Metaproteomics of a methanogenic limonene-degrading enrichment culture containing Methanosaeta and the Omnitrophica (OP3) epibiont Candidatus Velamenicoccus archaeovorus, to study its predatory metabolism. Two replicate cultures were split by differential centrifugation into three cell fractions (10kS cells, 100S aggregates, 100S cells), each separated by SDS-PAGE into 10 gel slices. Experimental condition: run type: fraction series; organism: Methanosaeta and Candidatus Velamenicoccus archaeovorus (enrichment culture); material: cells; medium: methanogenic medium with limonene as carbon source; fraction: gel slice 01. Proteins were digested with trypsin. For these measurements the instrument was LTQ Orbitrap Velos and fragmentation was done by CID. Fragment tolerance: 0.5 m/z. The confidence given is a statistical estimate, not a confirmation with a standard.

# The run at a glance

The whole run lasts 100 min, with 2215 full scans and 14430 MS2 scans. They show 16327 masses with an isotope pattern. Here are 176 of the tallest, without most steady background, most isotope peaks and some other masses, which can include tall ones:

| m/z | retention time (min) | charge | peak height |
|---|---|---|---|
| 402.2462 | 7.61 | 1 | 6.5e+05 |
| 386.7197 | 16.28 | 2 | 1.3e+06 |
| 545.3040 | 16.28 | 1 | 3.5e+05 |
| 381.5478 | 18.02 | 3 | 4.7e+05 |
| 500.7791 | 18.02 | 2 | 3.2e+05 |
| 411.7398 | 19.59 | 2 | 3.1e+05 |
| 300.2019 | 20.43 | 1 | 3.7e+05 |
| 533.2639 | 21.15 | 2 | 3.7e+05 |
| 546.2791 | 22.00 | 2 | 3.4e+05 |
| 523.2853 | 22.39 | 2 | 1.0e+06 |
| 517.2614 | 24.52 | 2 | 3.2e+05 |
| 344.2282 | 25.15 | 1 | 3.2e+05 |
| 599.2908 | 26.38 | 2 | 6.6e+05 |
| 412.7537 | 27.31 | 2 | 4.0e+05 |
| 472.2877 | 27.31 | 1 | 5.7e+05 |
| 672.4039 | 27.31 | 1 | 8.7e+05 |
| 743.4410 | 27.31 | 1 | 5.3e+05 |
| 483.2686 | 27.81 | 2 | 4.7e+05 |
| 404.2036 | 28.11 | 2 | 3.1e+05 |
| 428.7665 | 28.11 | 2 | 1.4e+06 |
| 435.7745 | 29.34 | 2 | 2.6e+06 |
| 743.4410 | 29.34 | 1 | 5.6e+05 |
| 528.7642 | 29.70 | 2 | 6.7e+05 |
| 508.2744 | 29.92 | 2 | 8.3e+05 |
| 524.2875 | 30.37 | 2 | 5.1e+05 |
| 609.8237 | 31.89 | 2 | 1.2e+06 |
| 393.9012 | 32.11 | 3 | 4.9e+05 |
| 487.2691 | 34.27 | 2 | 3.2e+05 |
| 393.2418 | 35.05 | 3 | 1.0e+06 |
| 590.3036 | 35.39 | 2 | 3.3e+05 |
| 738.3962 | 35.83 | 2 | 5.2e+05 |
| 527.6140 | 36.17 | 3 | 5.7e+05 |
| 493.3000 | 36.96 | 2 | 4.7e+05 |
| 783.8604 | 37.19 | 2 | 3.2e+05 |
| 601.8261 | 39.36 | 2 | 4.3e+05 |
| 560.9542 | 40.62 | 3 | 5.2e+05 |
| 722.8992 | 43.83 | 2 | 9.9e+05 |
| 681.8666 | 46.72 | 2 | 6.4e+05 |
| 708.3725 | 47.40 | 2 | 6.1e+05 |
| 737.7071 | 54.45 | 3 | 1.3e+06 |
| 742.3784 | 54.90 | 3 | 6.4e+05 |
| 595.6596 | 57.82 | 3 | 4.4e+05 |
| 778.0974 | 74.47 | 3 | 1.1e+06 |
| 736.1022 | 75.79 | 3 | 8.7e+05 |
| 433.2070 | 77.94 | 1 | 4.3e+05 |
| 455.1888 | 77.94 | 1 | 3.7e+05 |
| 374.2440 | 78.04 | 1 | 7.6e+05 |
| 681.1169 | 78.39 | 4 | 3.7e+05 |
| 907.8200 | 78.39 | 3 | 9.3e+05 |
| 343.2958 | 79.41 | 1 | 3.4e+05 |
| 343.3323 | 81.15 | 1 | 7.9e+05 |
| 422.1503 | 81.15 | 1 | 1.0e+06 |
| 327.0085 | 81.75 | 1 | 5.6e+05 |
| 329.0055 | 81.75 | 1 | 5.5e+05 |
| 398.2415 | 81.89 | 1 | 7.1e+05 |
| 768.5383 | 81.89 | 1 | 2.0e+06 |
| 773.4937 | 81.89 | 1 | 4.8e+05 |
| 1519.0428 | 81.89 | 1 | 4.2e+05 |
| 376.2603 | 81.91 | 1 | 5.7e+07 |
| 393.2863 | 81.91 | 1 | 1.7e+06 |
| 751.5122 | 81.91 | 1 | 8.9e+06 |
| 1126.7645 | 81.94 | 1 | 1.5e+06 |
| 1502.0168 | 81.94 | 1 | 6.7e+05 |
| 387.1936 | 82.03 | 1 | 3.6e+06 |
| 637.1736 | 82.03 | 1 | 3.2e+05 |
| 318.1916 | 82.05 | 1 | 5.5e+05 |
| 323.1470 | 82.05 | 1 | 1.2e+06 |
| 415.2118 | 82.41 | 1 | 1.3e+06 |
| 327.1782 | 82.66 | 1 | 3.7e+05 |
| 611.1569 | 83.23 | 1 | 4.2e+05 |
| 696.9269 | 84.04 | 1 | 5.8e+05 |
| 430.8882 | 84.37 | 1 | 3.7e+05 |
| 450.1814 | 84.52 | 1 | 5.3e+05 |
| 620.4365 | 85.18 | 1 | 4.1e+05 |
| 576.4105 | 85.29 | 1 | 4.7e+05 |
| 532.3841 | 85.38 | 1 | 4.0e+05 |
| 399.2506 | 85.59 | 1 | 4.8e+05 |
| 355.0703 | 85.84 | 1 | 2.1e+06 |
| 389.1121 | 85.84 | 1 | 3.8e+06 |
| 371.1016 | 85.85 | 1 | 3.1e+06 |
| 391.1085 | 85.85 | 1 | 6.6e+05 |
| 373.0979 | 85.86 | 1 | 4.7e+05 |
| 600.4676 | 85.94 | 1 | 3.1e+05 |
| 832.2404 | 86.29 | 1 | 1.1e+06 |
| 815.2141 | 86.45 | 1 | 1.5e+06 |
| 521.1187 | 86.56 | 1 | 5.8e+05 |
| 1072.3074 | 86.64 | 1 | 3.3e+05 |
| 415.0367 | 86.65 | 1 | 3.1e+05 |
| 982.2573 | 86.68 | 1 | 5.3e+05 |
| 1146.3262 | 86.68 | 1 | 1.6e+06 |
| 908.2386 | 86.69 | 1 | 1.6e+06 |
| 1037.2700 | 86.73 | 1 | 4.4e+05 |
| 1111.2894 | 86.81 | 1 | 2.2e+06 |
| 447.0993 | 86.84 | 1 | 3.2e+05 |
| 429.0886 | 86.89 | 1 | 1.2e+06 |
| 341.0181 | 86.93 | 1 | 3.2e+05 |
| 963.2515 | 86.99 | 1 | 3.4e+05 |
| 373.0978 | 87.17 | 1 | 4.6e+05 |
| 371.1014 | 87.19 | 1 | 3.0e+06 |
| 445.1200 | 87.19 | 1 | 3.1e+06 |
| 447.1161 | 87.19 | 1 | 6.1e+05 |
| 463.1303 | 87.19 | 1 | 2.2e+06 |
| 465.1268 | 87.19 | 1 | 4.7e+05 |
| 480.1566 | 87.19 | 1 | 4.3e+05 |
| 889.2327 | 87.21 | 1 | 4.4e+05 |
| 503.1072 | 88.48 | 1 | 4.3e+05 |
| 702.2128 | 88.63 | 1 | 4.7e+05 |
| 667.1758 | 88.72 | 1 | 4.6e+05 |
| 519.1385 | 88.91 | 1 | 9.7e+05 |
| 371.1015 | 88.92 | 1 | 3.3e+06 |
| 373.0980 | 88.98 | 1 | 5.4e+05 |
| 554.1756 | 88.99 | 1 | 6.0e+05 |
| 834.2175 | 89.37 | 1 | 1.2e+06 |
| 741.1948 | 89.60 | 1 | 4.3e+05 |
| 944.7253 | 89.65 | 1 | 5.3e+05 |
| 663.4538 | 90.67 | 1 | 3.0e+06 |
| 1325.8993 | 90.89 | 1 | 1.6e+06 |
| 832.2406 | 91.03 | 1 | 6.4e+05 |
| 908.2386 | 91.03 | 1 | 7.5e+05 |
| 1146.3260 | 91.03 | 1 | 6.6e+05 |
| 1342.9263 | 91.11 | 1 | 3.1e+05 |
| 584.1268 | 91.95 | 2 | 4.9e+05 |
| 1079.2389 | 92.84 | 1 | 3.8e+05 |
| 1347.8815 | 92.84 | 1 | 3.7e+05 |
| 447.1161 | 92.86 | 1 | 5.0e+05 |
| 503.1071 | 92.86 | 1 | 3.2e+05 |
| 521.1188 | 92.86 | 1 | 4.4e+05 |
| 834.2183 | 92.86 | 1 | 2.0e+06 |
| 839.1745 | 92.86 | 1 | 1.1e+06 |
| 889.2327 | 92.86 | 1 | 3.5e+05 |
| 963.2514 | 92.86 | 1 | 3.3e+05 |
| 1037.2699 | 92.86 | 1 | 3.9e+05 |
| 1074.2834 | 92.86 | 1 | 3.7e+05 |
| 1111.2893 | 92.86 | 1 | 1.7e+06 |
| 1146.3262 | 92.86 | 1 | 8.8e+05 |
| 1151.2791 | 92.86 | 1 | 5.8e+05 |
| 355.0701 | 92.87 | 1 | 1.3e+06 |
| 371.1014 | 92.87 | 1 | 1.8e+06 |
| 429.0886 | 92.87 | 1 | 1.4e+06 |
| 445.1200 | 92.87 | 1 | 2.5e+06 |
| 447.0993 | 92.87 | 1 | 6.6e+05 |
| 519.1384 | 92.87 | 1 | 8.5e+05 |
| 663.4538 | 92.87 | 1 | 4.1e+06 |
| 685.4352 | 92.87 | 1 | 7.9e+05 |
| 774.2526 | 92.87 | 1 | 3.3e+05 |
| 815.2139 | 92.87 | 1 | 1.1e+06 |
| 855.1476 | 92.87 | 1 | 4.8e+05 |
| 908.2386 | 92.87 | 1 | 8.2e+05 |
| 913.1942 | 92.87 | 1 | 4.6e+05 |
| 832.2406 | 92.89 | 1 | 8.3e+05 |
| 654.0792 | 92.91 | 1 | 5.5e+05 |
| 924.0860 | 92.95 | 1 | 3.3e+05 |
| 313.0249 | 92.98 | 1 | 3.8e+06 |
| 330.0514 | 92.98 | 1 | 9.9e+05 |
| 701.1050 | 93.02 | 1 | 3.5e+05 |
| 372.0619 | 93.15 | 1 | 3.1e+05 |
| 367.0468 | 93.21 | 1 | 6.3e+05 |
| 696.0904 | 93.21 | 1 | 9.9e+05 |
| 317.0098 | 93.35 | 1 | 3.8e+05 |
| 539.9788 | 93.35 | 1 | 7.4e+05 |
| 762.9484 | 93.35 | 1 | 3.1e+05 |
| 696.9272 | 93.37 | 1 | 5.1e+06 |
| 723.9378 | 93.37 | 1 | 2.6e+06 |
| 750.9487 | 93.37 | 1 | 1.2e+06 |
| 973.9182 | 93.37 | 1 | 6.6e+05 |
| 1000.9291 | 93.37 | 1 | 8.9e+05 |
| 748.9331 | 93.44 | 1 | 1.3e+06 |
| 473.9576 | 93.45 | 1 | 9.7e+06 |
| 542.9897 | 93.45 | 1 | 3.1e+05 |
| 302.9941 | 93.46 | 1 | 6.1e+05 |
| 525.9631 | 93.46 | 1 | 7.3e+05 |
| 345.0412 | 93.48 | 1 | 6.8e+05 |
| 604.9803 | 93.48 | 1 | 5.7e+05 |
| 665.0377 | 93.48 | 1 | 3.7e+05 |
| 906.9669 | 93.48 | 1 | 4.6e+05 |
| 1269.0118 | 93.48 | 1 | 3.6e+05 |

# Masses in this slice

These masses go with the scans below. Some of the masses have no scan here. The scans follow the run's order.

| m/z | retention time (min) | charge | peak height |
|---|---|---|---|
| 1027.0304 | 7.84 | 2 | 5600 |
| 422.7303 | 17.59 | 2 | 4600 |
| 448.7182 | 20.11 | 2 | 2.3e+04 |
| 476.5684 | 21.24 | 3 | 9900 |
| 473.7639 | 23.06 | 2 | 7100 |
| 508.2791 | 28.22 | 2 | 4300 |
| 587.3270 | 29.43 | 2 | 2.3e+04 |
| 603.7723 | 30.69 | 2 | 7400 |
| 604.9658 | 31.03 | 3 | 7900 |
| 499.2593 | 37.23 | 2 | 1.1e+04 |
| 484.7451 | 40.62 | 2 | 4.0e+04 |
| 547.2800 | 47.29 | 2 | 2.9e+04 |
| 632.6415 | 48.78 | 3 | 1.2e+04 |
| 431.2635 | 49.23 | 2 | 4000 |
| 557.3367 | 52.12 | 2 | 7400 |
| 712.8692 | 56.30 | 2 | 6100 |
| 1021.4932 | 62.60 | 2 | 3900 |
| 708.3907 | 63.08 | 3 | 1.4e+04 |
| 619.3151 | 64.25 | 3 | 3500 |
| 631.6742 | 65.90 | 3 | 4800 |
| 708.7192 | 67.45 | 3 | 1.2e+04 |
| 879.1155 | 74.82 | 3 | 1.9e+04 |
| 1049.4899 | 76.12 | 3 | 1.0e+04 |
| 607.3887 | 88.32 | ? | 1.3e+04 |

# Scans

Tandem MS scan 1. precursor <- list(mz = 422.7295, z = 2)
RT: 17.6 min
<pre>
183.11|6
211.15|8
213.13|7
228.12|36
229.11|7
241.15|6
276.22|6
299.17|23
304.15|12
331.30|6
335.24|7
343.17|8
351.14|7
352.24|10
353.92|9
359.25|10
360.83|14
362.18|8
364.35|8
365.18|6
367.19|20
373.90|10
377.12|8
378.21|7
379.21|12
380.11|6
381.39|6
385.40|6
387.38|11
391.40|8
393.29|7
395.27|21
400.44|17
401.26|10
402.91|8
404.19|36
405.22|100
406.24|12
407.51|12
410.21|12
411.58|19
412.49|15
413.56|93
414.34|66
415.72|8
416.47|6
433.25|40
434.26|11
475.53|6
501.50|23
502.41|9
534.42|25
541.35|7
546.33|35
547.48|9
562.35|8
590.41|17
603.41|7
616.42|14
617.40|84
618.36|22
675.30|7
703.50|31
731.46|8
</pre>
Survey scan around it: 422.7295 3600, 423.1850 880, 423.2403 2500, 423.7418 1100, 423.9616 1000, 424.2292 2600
Interpreted peaks: 413.56 (p-H2O++), 617.40 (y5+), 433.25 (y3+), 228.12 (b2+), 546.33 (y4+), 299.17 (b3+), 618.36 (y5+ isotope), 395.27 (b4-NH3+), 304.15 (y2+), 434.26 (y3+ isotope), 547.48 (y4+ isotope), 211.15 (b2-NH3+), 731.46 (y6+), 541.35 (b5+)
Possible sequences:
* LNAIEER: 98%

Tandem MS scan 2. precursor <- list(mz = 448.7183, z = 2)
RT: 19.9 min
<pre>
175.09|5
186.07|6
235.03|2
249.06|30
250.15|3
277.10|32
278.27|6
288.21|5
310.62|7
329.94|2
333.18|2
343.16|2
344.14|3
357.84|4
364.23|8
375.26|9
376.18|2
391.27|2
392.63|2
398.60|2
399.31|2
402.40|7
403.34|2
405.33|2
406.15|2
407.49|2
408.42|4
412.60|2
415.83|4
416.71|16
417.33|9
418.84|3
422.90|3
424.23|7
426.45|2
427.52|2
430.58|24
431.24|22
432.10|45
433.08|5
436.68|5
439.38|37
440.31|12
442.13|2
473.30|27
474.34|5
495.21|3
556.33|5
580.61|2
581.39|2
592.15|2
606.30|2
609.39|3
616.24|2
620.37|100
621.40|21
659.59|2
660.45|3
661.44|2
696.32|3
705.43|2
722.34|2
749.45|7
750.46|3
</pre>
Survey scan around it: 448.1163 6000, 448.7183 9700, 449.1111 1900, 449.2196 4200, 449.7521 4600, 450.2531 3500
Interpreted peaks: 620.37 (y5+), 439.38 (p-H2O++), 277.10 (b2+), 249.06 (a2+), 473.30 (y4+), 621.40 (y5+ isotope), 375.26 (y6++), 424.23 (b3+), 402.40 (y3+), 749.45 (y6+), 288.21 (y2+), 474.34 (y4+ isotope), 175.09 (y1+), 609.39 (b5+), 750.46 (y6+ isotope), 495.21 (b4+), 406.15 (b3-H2O+), 403.34 (y3+ isotope), 722.34 (b6+), 592.15 (b5-NH3+)
Possible sequences:
* FEM(+15.99)ANIR: 99%

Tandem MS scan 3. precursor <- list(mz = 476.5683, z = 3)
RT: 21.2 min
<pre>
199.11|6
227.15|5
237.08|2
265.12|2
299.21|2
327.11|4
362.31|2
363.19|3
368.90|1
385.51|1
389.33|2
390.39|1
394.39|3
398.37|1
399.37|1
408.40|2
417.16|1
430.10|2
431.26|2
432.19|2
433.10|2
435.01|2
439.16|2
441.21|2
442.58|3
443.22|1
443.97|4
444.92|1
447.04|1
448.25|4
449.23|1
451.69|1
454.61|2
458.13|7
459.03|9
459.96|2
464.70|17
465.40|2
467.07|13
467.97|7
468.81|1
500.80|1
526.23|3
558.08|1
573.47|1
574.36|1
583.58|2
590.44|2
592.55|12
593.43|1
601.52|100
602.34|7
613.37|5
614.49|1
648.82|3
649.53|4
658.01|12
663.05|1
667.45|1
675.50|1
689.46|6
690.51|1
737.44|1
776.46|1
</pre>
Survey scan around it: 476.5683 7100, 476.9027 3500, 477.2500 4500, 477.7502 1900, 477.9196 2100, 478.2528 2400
Interpreted peaks: 601.52 (y10++), 658.01 (y11++), 592.55 (y10-H2O++ or y10-NH3++), 199.11 (a2+), 227.15 (b2+), 613.37 (y5+), 526.23 (y4+), 408.40 (b7++), 614.49 (y5+ isotope)
Possible sequences:
* LLSNHSYSSTYR: 99%

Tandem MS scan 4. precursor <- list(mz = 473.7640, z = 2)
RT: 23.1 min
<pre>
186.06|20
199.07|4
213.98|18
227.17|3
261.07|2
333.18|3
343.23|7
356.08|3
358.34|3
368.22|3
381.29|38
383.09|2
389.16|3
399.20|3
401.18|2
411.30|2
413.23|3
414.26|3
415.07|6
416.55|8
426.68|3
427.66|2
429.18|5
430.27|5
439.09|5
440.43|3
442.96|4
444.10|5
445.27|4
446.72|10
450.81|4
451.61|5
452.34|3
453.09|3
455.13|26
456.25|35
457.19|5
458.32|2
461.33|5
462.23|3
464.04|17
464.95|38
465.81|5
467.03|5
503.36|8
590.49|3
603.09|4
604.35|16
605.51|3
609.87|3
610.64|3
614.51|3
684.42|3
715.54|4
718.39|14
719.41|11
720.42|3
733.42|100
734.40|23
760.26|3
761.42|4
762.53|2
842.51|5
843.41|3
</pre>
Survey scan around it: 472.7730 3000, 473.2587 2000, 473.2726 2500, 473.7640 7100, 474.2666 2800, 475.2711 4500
Interpreted peaks: 733.42 (y7+), 464.95 (p-H2O++), 734.40 (y7+ isotope), 186.06 (a2+), 213.98 (b2+), 604.35 (y6+), 503.36 (y5+), 343.23 (b3+), 444.10 (b4+), 333.18 (y3+), 605.51 (y6+ isotope), 684.42 (b7-NH3+)
Possible sequences:
* NVETGLSVK: 99%

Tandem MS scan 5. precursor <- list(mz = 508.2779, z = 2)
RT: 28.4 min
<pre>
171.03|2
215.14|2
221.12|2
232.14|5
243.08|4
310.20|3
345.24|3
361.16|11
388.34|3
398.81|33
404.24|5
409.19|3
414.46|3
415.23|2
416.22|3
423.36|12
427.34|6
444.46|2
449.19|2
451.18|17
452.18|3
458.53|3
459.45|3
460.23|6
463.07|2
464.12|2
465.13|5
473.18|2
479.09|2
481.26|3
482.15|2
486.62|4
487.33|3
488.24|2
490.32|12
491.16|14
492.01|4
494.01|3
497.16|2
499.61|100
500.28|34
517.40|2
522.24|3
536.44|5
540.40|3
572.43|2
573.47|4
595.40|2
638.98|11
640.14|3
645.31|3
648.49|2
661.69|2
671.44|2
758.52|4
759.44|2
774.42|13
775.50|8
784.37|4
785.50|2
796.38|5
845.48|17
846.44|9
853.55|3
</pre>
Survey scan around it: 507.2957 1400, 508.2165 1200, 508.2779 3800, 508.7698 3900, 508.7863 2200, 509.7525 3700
Interpreted peaks: 499.61 (p-H2O++), 845.48 (y8+), 423.36 (y8++), 846.44 (y8+ isotope), 232.14 (y2+), 758.52 (y7+), 784.37 (b8+), 345.24 (y3+), 540.40 (b6-H2O+), 572.43 (y5+), 215.14 (y2-NH3+), 671.44 (b7+), 171.03 (b2+), 759.44 (y7+ isotope), 785.50 (b8+ isotope)
Possible sequences:
* VASGENLLGR: 95%

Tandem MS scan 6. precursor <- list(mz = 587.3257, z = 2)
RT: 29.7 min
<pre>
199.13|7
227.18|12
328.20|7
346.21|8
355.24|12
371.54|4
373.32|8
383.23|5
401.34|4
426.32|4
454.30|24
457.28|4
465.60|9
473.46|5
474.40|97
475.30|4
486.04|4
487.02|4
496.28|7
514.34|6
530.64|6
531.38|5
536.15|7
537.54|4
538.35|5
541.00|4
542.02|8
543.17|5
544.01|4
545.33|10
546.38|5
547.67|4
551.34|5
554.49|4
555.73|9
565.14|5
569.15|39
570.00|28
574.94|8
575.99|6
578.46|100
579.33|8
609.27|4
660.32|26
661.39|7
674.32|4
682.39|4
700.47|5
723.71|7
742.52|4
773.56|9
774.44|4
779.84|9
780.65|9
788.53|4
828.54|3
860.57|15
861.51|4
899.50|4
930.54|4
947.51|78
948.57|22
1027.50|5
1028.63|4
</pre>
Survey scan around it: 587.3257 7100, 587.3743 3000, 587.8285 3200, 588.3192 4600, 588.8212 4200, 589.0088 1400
Interpreted peaks: 578.46 (p-H2O++), 474.40 (y4+ or y9++), 947.51 (y9+), 660.32 (y6+), 948.57 (y9+ isotope), 860.57 (y8+), 227.18 (b2+), 545.33 (y5+), 773.56 (y7+), 373.32 (a4+), 346.21 (y3+), 199.13 (a2+), 661.39 (y6+ isotope), 496.28 (b5-H2O+), 328.20 (y3-H2O+), 514.34 (b5+), 383.23 (b4-H2O+), 700.47 (b7+), 1027.50 (b10+), 546.38 (y5+ isotope), 401.34 (b4+), 899.50 (b9+), 930.54 (y9-NH3+), 457.28 (y4-NH3+), 774.44 (y7+ isotope), 682.39 (b7-H2O+), 861.51 (y8+ isotope), 828.54 (b8+)
Possible sequences:
* LLSSLDAQAQK: 99%

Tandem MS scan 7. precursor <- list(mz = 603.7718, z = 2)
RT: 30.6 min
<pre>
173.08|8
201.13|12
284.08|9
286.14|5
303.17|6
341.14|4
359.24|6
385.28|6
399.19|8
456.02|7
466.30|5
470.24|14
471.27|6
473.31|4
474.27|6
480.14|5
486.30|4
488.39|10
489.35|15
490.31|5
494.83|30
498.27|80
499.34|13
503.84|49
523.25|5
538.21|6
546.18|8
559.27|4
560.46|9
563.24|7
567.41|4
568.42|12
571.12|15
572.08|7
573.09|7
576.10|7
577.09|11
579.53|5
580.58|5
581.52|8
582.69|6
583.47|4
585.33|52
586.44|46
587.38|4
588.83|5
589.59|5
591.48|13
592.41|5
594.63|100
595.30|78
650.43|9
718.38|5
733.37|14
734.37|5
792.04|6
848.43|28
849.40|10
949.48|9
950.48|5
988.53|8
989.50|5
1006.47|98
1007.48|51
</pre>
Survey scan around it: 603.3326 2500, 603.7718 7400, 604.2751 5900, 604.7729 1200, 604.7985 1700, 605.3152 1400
Interpreted peaks: 594.63 (p-H2O++), 1006.47 (y8+), 585.33 (b6-H2O+), 1007.48 (y8+ isotope), 503.84 (y8++), 494.83 (y8-H2O++), 848.43 (y6+), 489.35 (y3+), 733.37 (y5+), 201.13 (b2+), 849.40 (y6+ isotope), 949.48 (y7+), 560.46 (y9++), 988.53 (y8-H2O+), 474.27 (b5+), 303.17 (y2+), 359.24 (b4+), 286.14 (y2-NH3+), 734.37 (y5+ isotope), 490.31 (y3+ isotope), 718.38 (b7+), 950.48 (y7+ isotope), 341.14 (b4-H2O+)
Possible sequences:
* SIGTDEDWQR: 99%

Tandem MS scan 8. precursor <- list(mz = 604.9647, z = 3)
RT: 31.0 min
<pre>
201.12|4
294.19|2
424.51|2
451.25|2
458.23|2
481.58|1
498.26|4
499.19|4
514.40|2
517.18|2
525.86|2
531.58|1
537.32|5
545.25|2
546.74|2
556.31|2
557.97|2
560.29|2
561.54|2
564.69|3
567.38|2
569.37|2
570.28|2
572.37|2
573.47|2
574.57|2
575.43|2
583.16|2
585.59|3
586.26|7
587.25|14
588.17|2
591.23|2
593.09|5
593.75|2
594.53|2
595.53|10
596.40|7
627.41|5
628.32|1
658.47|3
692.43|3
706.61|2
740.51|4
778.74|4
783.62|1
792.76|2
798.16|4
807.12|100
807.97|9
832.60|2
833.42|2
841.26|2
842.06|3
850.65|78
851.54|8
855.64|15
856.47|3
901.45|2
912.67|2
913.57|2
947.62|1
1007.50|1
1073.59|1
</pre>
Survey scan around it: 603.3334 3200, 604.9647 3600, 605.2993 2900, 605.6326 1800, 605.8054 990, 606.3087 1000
Interpreted peaks: 807.12 (y15++), 850.65 (y16++), 855.64 (y7+), 627.41 (y5+), 537.32 (b11++), 798.16 (y15-H2O++), 498.26 (y4+), 778.74 (y14++), 740.51 (y6+), 201.12 (b2+), 856.47 (y7+ isotope), 658.47 (b13++), 912.67 (y8+), 628.32 (y5+ isotope)
Possible sequences:
* ISGGSKIEEGDLEYSTK: 99%

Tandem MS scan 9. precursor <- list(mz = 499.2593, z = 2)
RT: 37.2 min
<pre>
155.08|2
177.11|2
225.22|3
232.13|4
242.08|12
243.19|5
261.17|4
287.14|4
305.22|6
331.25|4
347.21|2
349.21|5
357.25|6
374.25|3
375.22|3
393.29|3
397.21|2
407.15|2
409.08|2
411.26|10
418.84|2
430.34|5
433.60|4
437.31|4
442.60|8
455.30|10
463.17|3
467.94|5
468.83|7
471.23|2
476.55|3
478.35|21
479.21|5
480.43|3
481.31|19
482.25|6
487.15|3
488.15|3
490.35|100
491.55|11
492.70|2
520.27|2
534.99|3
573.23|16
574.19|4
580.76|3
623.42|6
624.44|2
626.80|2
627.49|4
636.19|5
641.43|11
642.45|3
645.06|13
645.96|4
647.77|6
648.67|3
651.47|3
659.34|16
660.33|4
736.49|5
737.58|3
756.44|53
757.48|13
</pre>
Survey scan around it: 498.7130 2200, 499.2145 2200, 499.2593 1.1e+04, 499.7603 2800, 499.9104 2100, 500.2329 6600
Interpreted peaks: 490.35 (p-H2O++), 756.44 (y6+), 478.35 (y4+), 757.48 (y6+ isotope), 242.08 (b2+), 641.43 (y5+), 357.25 (b3+), 479.21 (y4+ isotope), 232.13 (y2+), 331.25 (y3+), 225.22 (b2-NH3+), 642.45 (y5+ isotope), 520.27 (b4+)
Possible sequences:
* LQDYFVGR: 99%

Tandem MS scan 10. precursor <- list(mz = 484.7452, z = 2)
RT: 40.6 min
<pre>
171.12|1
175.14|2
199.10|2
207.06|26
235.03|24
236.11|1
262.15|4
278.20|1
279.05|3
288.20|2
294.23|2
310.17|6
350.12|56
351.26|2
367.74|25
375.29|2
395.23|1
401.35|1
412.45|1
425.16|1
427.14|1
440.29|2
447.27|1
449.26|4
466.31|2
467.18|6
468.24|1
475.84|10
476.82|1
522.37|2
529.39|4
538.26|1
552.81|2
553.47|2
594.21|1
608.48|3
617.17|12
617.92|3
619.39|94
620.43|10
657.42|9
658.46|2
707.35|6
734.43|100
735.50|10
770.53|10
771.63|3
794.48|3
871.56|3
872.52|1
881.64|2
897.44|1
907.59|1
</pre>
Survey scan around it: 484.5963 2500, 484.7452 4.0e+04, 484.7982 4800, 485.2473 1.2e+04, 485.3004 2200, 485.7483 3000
Interpreted peaks: 734.43 (y6+), 619.39 (y5+), 350.12 (b3+), 207.06 (a2+), 367.74 (y6++), 235.03 (b2+), 620.43 (y5+ isotope), 735.50 (y6+ isotope), 475.84 (p-H2O++), 310.17 (y5++), 707.35 (b6+), 449.26 (y7++), 262.15 (y2+), 794.48 (b7+), 351.26 (b3+ isotope)
Possible sequences:
* AYDPFLSR: 99%

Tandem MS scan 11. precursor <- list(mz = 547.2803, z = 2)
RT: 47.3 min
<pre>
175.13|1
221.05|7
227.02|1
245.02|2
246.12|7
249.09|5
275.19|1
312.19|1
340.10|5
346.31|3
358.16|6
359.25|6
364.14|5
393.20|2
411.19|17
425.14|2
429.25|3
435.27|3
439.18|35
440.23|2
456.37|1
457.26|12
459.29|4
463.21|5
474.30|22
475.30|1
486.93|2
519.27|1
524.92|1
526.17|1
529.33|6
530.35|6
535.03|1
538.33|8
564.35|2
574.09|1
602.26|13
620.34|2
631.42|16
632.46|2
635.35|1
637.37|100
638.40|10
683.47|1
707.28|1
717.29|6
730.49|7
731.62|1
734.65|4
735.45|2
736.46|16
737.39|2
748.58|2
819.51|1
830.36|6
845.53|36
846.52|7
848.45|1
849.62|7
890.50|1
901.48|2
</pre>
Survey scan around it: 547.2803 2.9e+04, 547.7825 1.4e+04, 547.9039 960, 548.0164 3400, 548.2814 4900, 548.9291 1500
Interpreted peaks: 637.37 (y5+), 439.18 (b4-H2O+), 474.30 (y4+), 736.46 (y6+), 602.26 (b5-H2O+), 457.26 (b4+), 638.40 (y5+ isotope), 538.33 (p-H2O++), 246.12 (y2+), 849.62 (y7+), 359.25 (y3+), 830.36 (b7-H2O+), 358.16 (b3+), 717.29 (b6-H2O+), 340.10 (b3-H2O+), 429.25 (a4+), 901.48 (b8-H2O+), 737.39 (y6+ isotope), 475.30 (y4+ isotope)
Possible sequences:
* EDLVYDIAR: 99%

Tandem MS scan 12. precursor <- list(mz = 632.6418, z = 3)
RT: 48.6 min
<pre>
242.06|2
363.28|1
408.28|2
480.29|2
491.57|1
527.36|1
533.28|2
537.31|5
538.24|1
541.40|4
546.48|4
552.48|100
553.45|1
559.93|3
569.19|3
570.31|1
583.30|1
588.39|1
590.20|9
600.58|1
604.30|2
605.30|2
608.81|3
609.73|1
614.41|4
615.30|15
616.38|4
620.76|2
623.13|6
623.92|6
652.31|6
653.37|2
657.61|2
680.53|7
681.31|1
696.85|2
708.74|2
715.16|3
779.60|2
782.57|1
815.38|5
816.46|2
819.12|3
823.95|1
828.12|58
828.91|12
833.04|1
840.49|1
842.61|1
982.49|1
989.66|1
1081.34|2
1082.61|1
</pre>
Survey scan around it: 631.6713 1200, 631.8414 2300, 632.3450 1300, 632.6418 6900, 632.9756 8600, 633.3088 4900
Interpreted peaks: 552.48 (y15+++), 828.12 (y15++), 590.20 (y16+++), 680.53 (b13++), 652.31 (y6+), 537.31 (y5+), 815.38 (y7+), 541.40 (b11++), 819.12 (y15-H2O++), 715.16 (y13++), 779.60 (y14++), 657.61 (y12++), 816.46 (y7+ isotope), 408.28 (y7++), 653.37 (y6+ isotope), 538.24 (y5+ isotope)
Possible sequences:
* AGLPEDGKVDVYDGFTGR: 99%

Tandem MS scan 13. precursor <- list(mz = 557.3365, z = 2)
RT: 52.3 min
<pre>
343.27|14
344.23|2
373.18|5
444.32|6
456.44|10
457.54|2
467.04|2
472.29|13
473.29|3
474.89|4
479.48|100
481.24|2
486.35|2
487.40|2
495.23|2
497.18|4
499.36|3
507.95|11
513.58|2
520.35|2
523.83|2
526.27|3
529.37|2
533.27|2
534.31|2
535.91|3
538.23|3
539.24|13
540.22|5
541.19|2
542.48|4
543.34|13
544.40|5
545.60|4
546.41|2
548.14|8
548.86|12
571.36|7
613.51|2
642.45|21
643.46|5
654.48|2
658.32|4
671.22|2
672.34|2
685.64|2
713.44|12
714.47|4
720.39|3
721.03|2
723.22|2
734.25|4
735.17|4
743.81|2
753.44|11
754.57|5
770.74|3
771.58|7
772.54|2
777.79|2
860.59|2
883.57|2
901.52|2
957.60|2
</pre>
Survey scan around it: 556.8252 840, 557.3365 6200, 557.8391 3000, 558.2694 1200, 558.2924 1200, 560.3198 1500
Interpreted peaks: 479.48 (y9++), 642.45 (y6+), 343.27 (y3+), 543.34 (y5+), 472.29 (b5+), 713.44 (y7+), 507.95 (y10++), 753.44 (b8-H2O+), 456.44 (y4+), 548.14 (p-H2O++), 571.36 (b6+), 771.58 (b8+), 444.32 (a5+), 754.57 (b8-H2O+ isotope), 643.46 (y6+ isotope), 544.40 (y5+ isotope), 373.18 (a4+), 658.32 (b7+), 714.47 (y7+ isotope), 473.29 (b5+ isotope), 957.60 (y9+), 860.59 (y8+), 772.54 (b8+ isotope), 457.54 (y4+ isotope)
Possible sequences:
* VGPFAVSIPVK: 99%

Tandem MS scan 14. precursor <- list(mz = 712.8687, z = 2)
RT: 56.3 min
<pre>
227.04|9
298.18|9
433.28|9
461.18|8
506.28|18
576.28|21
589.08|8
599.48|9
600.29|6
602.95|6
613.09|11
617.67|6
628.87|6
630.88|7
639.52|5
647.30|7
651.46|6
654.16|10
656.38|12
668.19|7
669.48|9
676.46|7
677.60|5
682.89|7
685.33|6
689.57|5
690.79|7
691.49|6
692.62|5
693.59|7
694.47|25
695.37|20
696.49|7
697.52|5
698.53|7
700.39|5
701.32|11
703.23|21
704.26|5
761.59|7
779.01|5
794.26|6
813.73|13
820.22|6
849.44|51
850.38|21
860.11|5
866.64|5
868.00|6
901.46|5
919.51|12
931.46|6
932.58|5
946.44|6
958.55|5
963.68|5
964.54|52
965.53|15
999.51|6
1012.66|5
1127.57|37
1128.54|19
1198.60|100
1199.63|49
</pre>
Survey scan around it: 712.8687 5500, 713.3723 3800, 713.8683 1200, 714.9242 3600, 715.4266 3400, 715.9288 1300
Interpreted peaks: 1198.60 (y10+), 964.54 (y8+), 849.44 (y7+), 1199.63 (y10+ isotope), 1127.57 (y9+), 576.28 (b5+), 850.38 (y7+ isotope), 1128.54 (y9+ isotope), 506.28 (y4+), 965.53 (y8+ isotope), 656.38 (y11++ or b6-NH3+), 919.51 (b8+), 433.28 (a4+), 227.04 (b2+), 298.18 (b3+), 461.18 (b4+), 946.44 (y8-H2O+), 901.46 (b8-H2O+)
Possible sequences:
* ILAYDPFVTEEK: 99%

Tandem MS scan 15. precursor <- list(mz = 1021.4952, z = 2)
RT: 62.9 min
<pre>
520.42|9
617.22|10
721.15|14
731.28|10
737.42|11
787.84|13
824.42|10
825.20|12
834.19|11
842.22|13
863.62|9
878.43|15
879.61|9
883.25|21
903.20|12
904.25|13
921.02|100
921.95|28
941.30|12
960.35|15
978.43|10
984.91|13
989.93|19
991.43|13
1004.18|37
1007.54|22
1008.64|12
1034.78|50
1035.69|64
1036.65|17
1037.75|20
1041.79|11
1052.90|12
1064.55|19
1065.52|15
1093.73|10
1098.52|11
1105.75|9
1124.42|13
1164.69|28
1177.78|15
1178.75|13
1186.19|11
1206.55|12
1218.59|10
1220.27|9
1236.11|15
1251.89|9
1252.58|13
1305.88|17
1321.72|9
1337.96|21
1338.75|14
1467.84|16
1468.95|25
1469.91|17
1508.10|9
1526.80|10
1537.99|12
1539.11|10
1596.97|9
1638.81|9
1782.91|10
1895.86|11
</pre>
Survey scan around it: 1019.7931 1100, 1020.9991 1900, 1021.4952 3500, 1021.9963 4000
Interpreted peaks: no ion series assigned
Possible sequences: unknown

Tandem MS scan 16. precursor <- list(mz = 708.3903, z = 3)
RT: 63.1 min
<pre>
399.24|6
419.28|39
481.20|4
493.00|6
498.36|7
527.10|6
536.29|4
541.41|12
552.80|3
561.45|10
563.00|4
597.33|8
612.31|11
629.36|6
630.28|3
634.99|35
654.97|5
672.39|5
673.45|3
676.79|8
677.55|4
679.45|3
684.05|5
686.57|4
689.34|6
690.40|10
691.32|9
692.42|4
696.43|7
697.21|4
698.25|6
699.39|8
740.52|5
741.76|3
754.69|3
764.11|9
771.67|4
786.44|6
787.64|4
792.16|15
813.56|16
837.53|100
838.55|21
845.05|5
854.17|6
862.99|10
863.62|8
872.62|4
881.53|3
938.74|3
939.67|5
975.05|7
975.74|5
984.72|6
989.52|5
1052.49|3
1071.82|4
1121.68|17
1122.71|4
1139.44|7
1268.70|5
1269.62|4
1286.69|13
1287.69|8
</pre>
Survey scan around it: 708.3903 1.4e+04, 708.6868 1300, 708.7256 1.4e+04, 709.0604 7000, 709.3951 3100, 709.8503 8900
Interpreted peaks: 837.53 (y8+), 419.28 (y8++), 634.99 (b13-H2O++), 838.55 (y8+ isotope), 1121.68 (b12-H2O+), 813.56 (y16++), 792.16 (b16++), 1286.69 (b13+), 541.41 (y5+), 612.31 (y6+), 561.45 (b12-H2O++), 862.99 (y17++), 764.11 (y15++), 1287.69 (b13+ isotope), 597.33 (b6+), 498.36 (b5+), 975.05 (b20++), 399.24 (b4+), 984.72 (y9+), 1268.70 (b13-H2O+), 740.52 (y7+), 536.29 (y10++), 1122.71 (b12-H2O+ isotope), 1052.49 (b11+)
Possible sequences:
* NNGLVVSSPALSFPQAPVGIR: 99%

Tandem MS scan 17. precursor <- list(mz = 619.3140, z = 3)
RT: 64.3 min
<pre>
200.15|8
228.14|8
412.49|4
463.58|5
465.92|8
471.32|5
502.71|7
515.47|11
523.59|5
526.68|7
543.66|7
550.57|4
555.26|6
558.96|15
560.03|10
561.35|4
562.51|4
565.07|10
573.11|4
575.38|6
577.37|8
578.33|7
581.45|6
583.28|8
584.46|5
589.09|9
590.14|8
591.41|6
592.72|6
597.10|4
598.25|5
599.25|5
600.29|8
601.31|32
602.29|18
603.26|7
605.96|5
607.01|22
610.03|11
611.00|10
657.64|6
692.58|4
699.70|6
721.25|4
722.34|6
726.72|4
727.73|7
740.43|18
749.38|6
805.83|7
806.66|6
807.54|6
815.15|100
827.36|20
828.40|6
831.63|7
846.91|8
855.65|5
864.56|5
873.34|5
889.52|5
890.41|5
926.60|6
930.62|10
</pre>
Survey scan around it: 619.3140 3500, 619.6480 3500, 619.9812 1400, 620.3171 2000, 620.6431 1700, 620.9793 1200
Interpreted peaks: 815.15 (y14++), 827.36 (y7+), 740.43 (y6+), 558.96 (b10++), 515.47 (b9++), 930.62 (b8+), 228.14 (b2+), 577.37 (y5+), 831.63 (b7+), 926.60 (y8+), 828.40 (y7+ isotope)
Possible sequences:
* NLPPVYFVVSYDM(+15.99)PAK: 90%

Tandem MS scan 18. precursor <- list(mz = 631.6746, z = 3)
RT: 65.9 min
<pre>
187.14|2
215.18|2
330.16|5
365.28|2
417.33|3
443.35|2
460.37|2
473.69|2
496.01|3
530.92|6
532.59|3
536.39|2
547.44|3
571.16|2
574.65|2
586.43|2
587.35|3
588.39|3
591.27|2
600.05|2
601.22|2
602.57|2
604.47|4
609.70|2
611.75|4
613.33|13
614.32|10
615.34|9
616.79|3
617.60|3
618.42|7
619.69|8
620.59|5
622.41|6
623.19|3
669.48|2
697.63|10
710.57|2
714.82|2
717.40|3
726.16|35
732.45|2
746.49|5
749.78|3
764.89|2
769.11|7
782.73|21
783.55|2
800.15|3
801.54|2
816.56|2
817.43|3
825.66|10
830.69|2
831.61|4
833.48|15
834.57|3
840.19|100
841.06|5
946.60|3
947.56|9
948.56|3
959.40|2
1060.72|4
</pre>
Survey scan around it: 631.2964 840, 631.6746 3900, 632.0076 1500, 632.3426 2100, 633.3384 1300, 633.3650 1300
Interpreted peaks: 840.19 (y15++), 726.16 (y13++), 782.73 (y14++), 833.48 (y7+), 825.66 (b15++), 697.63 (y12++), 947.56 (b9+), 618.42 (y5+), 769.11 (b14++), 530.92 (b10++), 330.16 (b3+), 746.49 (y6+), 1060.72 (b10+), 834.57 (y7+ isotope), 948.56 (b9+ isotope), 417.33 (y7++), 946.60 (y8+), 547.44 (y9++), 443.35 (b4+), 215.18 (b2+)
Possible sequences:
* TLDLGGDKFISQFNLPK: 99%

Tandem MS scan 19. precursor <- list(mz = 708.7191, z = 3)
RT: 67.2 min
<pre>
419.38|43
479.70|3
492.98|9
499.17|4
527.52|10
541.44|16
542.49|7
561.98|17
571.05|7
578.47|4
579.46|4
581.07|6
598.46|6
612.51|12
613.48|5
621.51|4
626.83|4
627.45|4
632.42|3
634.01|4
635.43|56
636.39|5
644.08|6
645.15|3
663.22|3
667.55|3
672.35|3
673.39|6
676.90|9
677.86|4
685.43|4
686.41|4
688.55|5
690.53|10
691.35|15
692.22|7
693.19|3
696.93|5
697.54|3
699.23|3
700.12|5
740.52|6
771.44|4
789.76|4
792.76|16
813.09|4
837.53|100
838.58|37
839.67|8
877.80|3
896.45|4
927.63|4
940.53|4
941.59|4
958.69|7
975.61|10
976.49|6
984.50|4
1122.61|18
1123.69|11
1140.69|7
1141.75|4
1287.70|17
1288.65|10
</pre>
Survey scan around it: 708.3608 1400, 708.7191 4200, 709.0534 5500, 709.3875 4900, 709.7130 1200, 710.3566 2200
Relative to scan 16, the neutral mass is about 0.99 Da heavier. Recurring here: that scan's y5+, y6+, y7+, y8+ and y8++.
Interpreted peaks: 837.53 (y8+), 635.43 (b13-H2O++), 419.38 (y8++), 838.58 (y8+ isotope), 1122.61 (b12-H2O+), 1287.70 (b13+), 561.98 (b12-H2O++), 792.76 (b16++), 541.44 (y5+), 612.51 (y6+), 1123.69 (b12-H2O+ isotope), 1288.65 (b13+ isotope), 527.52 (b11++ or y10-H2O++), 975.61 (b20++), 676.90 (y13++), 492.98 (y9++), 542.49 (y5+ isotope), 1140.69 (b12+), 740.52 (y7+), 598.46 (b6+), 613.48 (y6+ isotope), 1141.75 (b12+ isotope), 685.43 (b7+), 940.53 (b10+)
Possible sequences:
* NN(+0.98)GLVVSSPALSFPQAPVGIR: 80%
* N(+0.98)NGLVVSSPALSFPQAPVGIR: 15%
The fragments leave the site open.

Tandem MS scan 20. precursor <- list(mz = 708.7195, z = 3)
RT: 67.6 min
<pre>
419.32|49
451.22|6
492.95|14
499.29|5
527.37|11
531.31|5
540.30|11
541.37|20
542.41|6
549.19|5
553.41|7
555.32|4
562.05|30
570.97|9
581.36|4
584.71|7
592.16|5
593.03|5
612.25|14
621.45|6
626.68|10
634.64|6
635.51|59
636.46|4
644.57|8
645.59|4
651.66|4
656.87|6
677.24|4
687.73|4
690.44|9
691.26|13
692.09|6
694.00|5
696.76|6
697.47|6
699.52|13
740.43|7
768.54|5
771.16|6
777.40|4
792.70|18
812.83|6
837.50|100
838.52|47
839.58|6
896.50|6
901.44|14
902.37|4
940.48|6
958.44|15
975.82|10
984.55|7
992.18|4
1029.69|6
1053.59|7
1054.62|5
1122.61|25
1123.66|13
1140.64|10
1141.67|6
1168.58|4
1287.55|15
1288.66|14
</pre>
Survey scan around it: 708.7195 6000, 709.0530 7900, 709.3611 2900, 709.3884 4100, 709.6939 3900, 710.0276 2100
Against scan 16, this peptide measures about 0.99 Da heavier. Recurring here: that scan's y5+, y6+, y7+, y8+, y8++ and y9+.
Interpreted peaks: 837.50 (y8+), 635.51 (b13-H2O++), 419.32 (y8++), 838.52 (y8+ isotope), 562.05 (b12-H2O++), 1122.61 (b12-H2O+), 541.37 (y5+), 792.70 (b16++), 1287.55 (b13+), 492.95 (y9++), 612.25 (y6+), 1288.66 (b13+ isotope), 1123.66 (b12-H2O+ isotope), 527.37 (b11++ or y10-H2O++), 975.82 (b20++), 1140.64 (b12+), 570.97 (b12++), 740.43 (y7+), 1053.59 (b11+), 984.55 (y9+), 940.48 (b10+), 1141.67 (b12+ isotope), 542.41 (y5+ isotope), 1054.62 (b11+ isotope), 593.03 (y11++), 499.29 (b5+), 581.36 (b6-NH3+)
Possible sequences:
* NN(+0.98)GLVVSSPALSFPQAPVGIR: 75%
* N(+0.98)NGLVVSSPALSFPQAPVGIR: 10%
* other: 15%
The fragments leave the site open.

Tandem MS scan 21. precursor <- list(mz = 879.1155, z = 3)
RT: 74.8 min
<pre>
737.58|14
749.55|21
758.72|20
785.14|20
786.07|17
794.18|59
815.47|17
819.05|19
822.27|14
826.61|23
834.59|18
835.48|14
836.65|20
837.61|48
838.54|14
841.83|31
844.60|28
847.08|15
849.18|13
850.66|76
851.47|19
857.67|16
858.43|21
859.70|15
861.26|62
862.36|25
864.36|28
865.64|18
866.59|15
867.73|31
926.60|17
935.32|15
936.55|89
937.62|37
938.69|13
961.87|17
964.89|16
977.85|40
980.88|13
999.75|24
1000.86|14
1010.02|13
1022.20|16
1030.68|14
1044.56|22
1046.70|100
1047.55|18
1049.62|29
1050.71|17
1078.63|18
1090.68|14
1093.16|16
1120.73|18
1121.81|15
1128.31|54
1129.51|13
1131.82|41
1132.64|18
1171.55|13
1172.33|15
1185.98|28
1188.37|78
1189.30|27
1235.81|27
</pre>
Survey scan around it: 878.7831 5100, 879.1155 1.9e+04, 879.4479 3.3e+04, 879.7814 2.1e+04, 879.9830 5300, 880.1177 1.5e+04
Interpreted peaks: 1046.70 (y19++), 936.55 (y8+), 1188.37 (y22++), 850.66 (b16++), 794.18 (b15++), 1128.31 (b21++), 837.61 (y7+), 1131.82 (y21++), 937.62 (y8+ isotope), 841.83 (y23+++ or b16-H2O++), 1049.62 (y9+), 1235.81 (y11+), 758.72 (b14++), 1078.63 (b20++), 1120.73 (y10+), 1050.71 (y9+ isotope), 1022.20 (b19++), 1121.81 (y10+ isotope), 838.54 (y7+ isotope)
Possible sequences:
* IM(+15.99)LGLPDRTNDSADAIVEDLVSFK: 99%

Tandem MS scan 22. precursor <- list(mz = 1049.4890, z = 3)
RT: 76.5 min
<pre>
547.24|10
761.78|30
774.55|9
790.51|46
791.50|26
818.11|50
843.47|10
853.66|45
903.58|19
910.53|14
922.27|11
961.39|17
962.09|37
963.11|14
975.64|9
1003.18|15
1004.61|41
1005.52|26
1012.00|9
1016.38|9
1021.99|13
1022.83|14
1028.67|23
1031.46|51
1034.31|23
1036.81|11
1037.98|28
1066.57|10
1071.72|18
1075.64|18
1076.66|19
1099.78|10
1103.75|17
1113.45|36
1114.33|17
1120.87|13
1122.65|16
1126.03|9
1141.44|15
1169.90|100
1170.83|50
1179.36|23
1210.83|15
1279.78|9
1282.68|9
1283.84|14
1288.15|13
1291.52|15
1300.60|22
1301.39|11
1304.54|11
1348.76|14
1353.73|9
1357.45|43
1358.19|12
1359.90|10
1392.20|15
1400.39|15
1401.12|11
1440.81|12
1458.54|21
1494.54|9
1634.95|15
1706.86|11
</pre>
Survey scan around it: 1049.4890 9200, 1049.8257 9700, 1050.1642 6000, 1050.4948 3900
Interpreted peaks: 790.51 (y7+), 853.66 (b17++), 1357.45 (b26++), 1004.61 (y9+), 962.09 (b19-H2O++), 1113.45 (b22-H2O++), 761.78 (b15++), 791.50 (y7+ isotope), 1005.52 (y9+ isotope), 1179.36 (b23++), 1300.60 (b25++), 1458.54 (b28++), 903.58 (y8+), 1075.64 (y10+), 1122.65 (b22++), 1440.81 (y13+), 1401.12 (b27++), 1036.81 (b20++), 1706.86 (b17+), 547.24 (y5+), 1353.73 (y12+)
Possible sequences:
* M(+15.99)GPGIMN(+0.98)TFTDTPAAIASFMATLNEISDGR: 50%
* MGPGIM(+15.99)N(+0.98)TFTDTPAAIASFMATLNEISDGR: 25%
* other: 25%
The fragments leave the site open.

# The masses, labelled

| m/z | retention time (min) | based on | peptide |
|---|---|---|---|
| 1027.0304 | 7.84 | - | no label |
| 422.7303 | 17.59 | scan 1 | LNAIEER |
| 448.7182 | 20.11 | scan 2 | FEM(+15.99)ANIR |
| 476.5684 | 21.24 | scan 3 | LLSNHSYSSTYR |
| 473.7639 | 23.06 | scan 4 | NVETGLSVK |
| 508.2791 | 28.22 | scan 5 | VASGENLLGR |
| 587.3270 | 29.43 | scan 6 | LLSSLDAQAQK |
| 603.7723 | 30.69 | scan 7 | SIGTDEDWQR |
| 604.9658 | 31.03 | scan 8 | ISGGSKIEEGDLEYSTK |
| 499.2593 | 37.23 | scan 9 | LQDYFVGR |
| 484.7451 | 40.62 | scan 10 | AYDPFLSR |
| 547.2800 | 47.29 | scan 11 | EDLVYDIAR |
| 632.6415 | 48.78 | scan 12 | AGLPEDGKVDVYDGFTGR |
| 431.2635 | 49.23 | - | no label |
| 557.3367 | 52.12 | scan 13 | VGPFAVSIPVK |
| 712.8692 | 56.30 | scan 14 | ILAYDPFVTEEK |
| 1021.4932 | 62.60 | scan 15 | no label |
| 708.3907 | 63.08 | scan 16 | NNGLVVSSPALSFPQAPVGIR |
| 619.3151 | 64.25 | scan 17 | NLPPVYFVVSYDM(+15.99)PAK |
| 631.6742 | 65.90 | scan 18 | TLDLGGDKFISQFNLPK |
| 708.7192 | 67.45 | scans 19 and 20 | NN(+0.98)GLVVSSPALSFPQAPVGIR (site uncertain) |
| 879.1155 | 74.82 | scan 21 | IM(+15.99)LGLPDRTNDSADAIVEDLVSFK |
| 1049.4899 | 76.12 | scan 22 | M(+15.99)GPGIMN(+0.98)TFTDTPAAIASFMATLNEISDGR (only a guess) |
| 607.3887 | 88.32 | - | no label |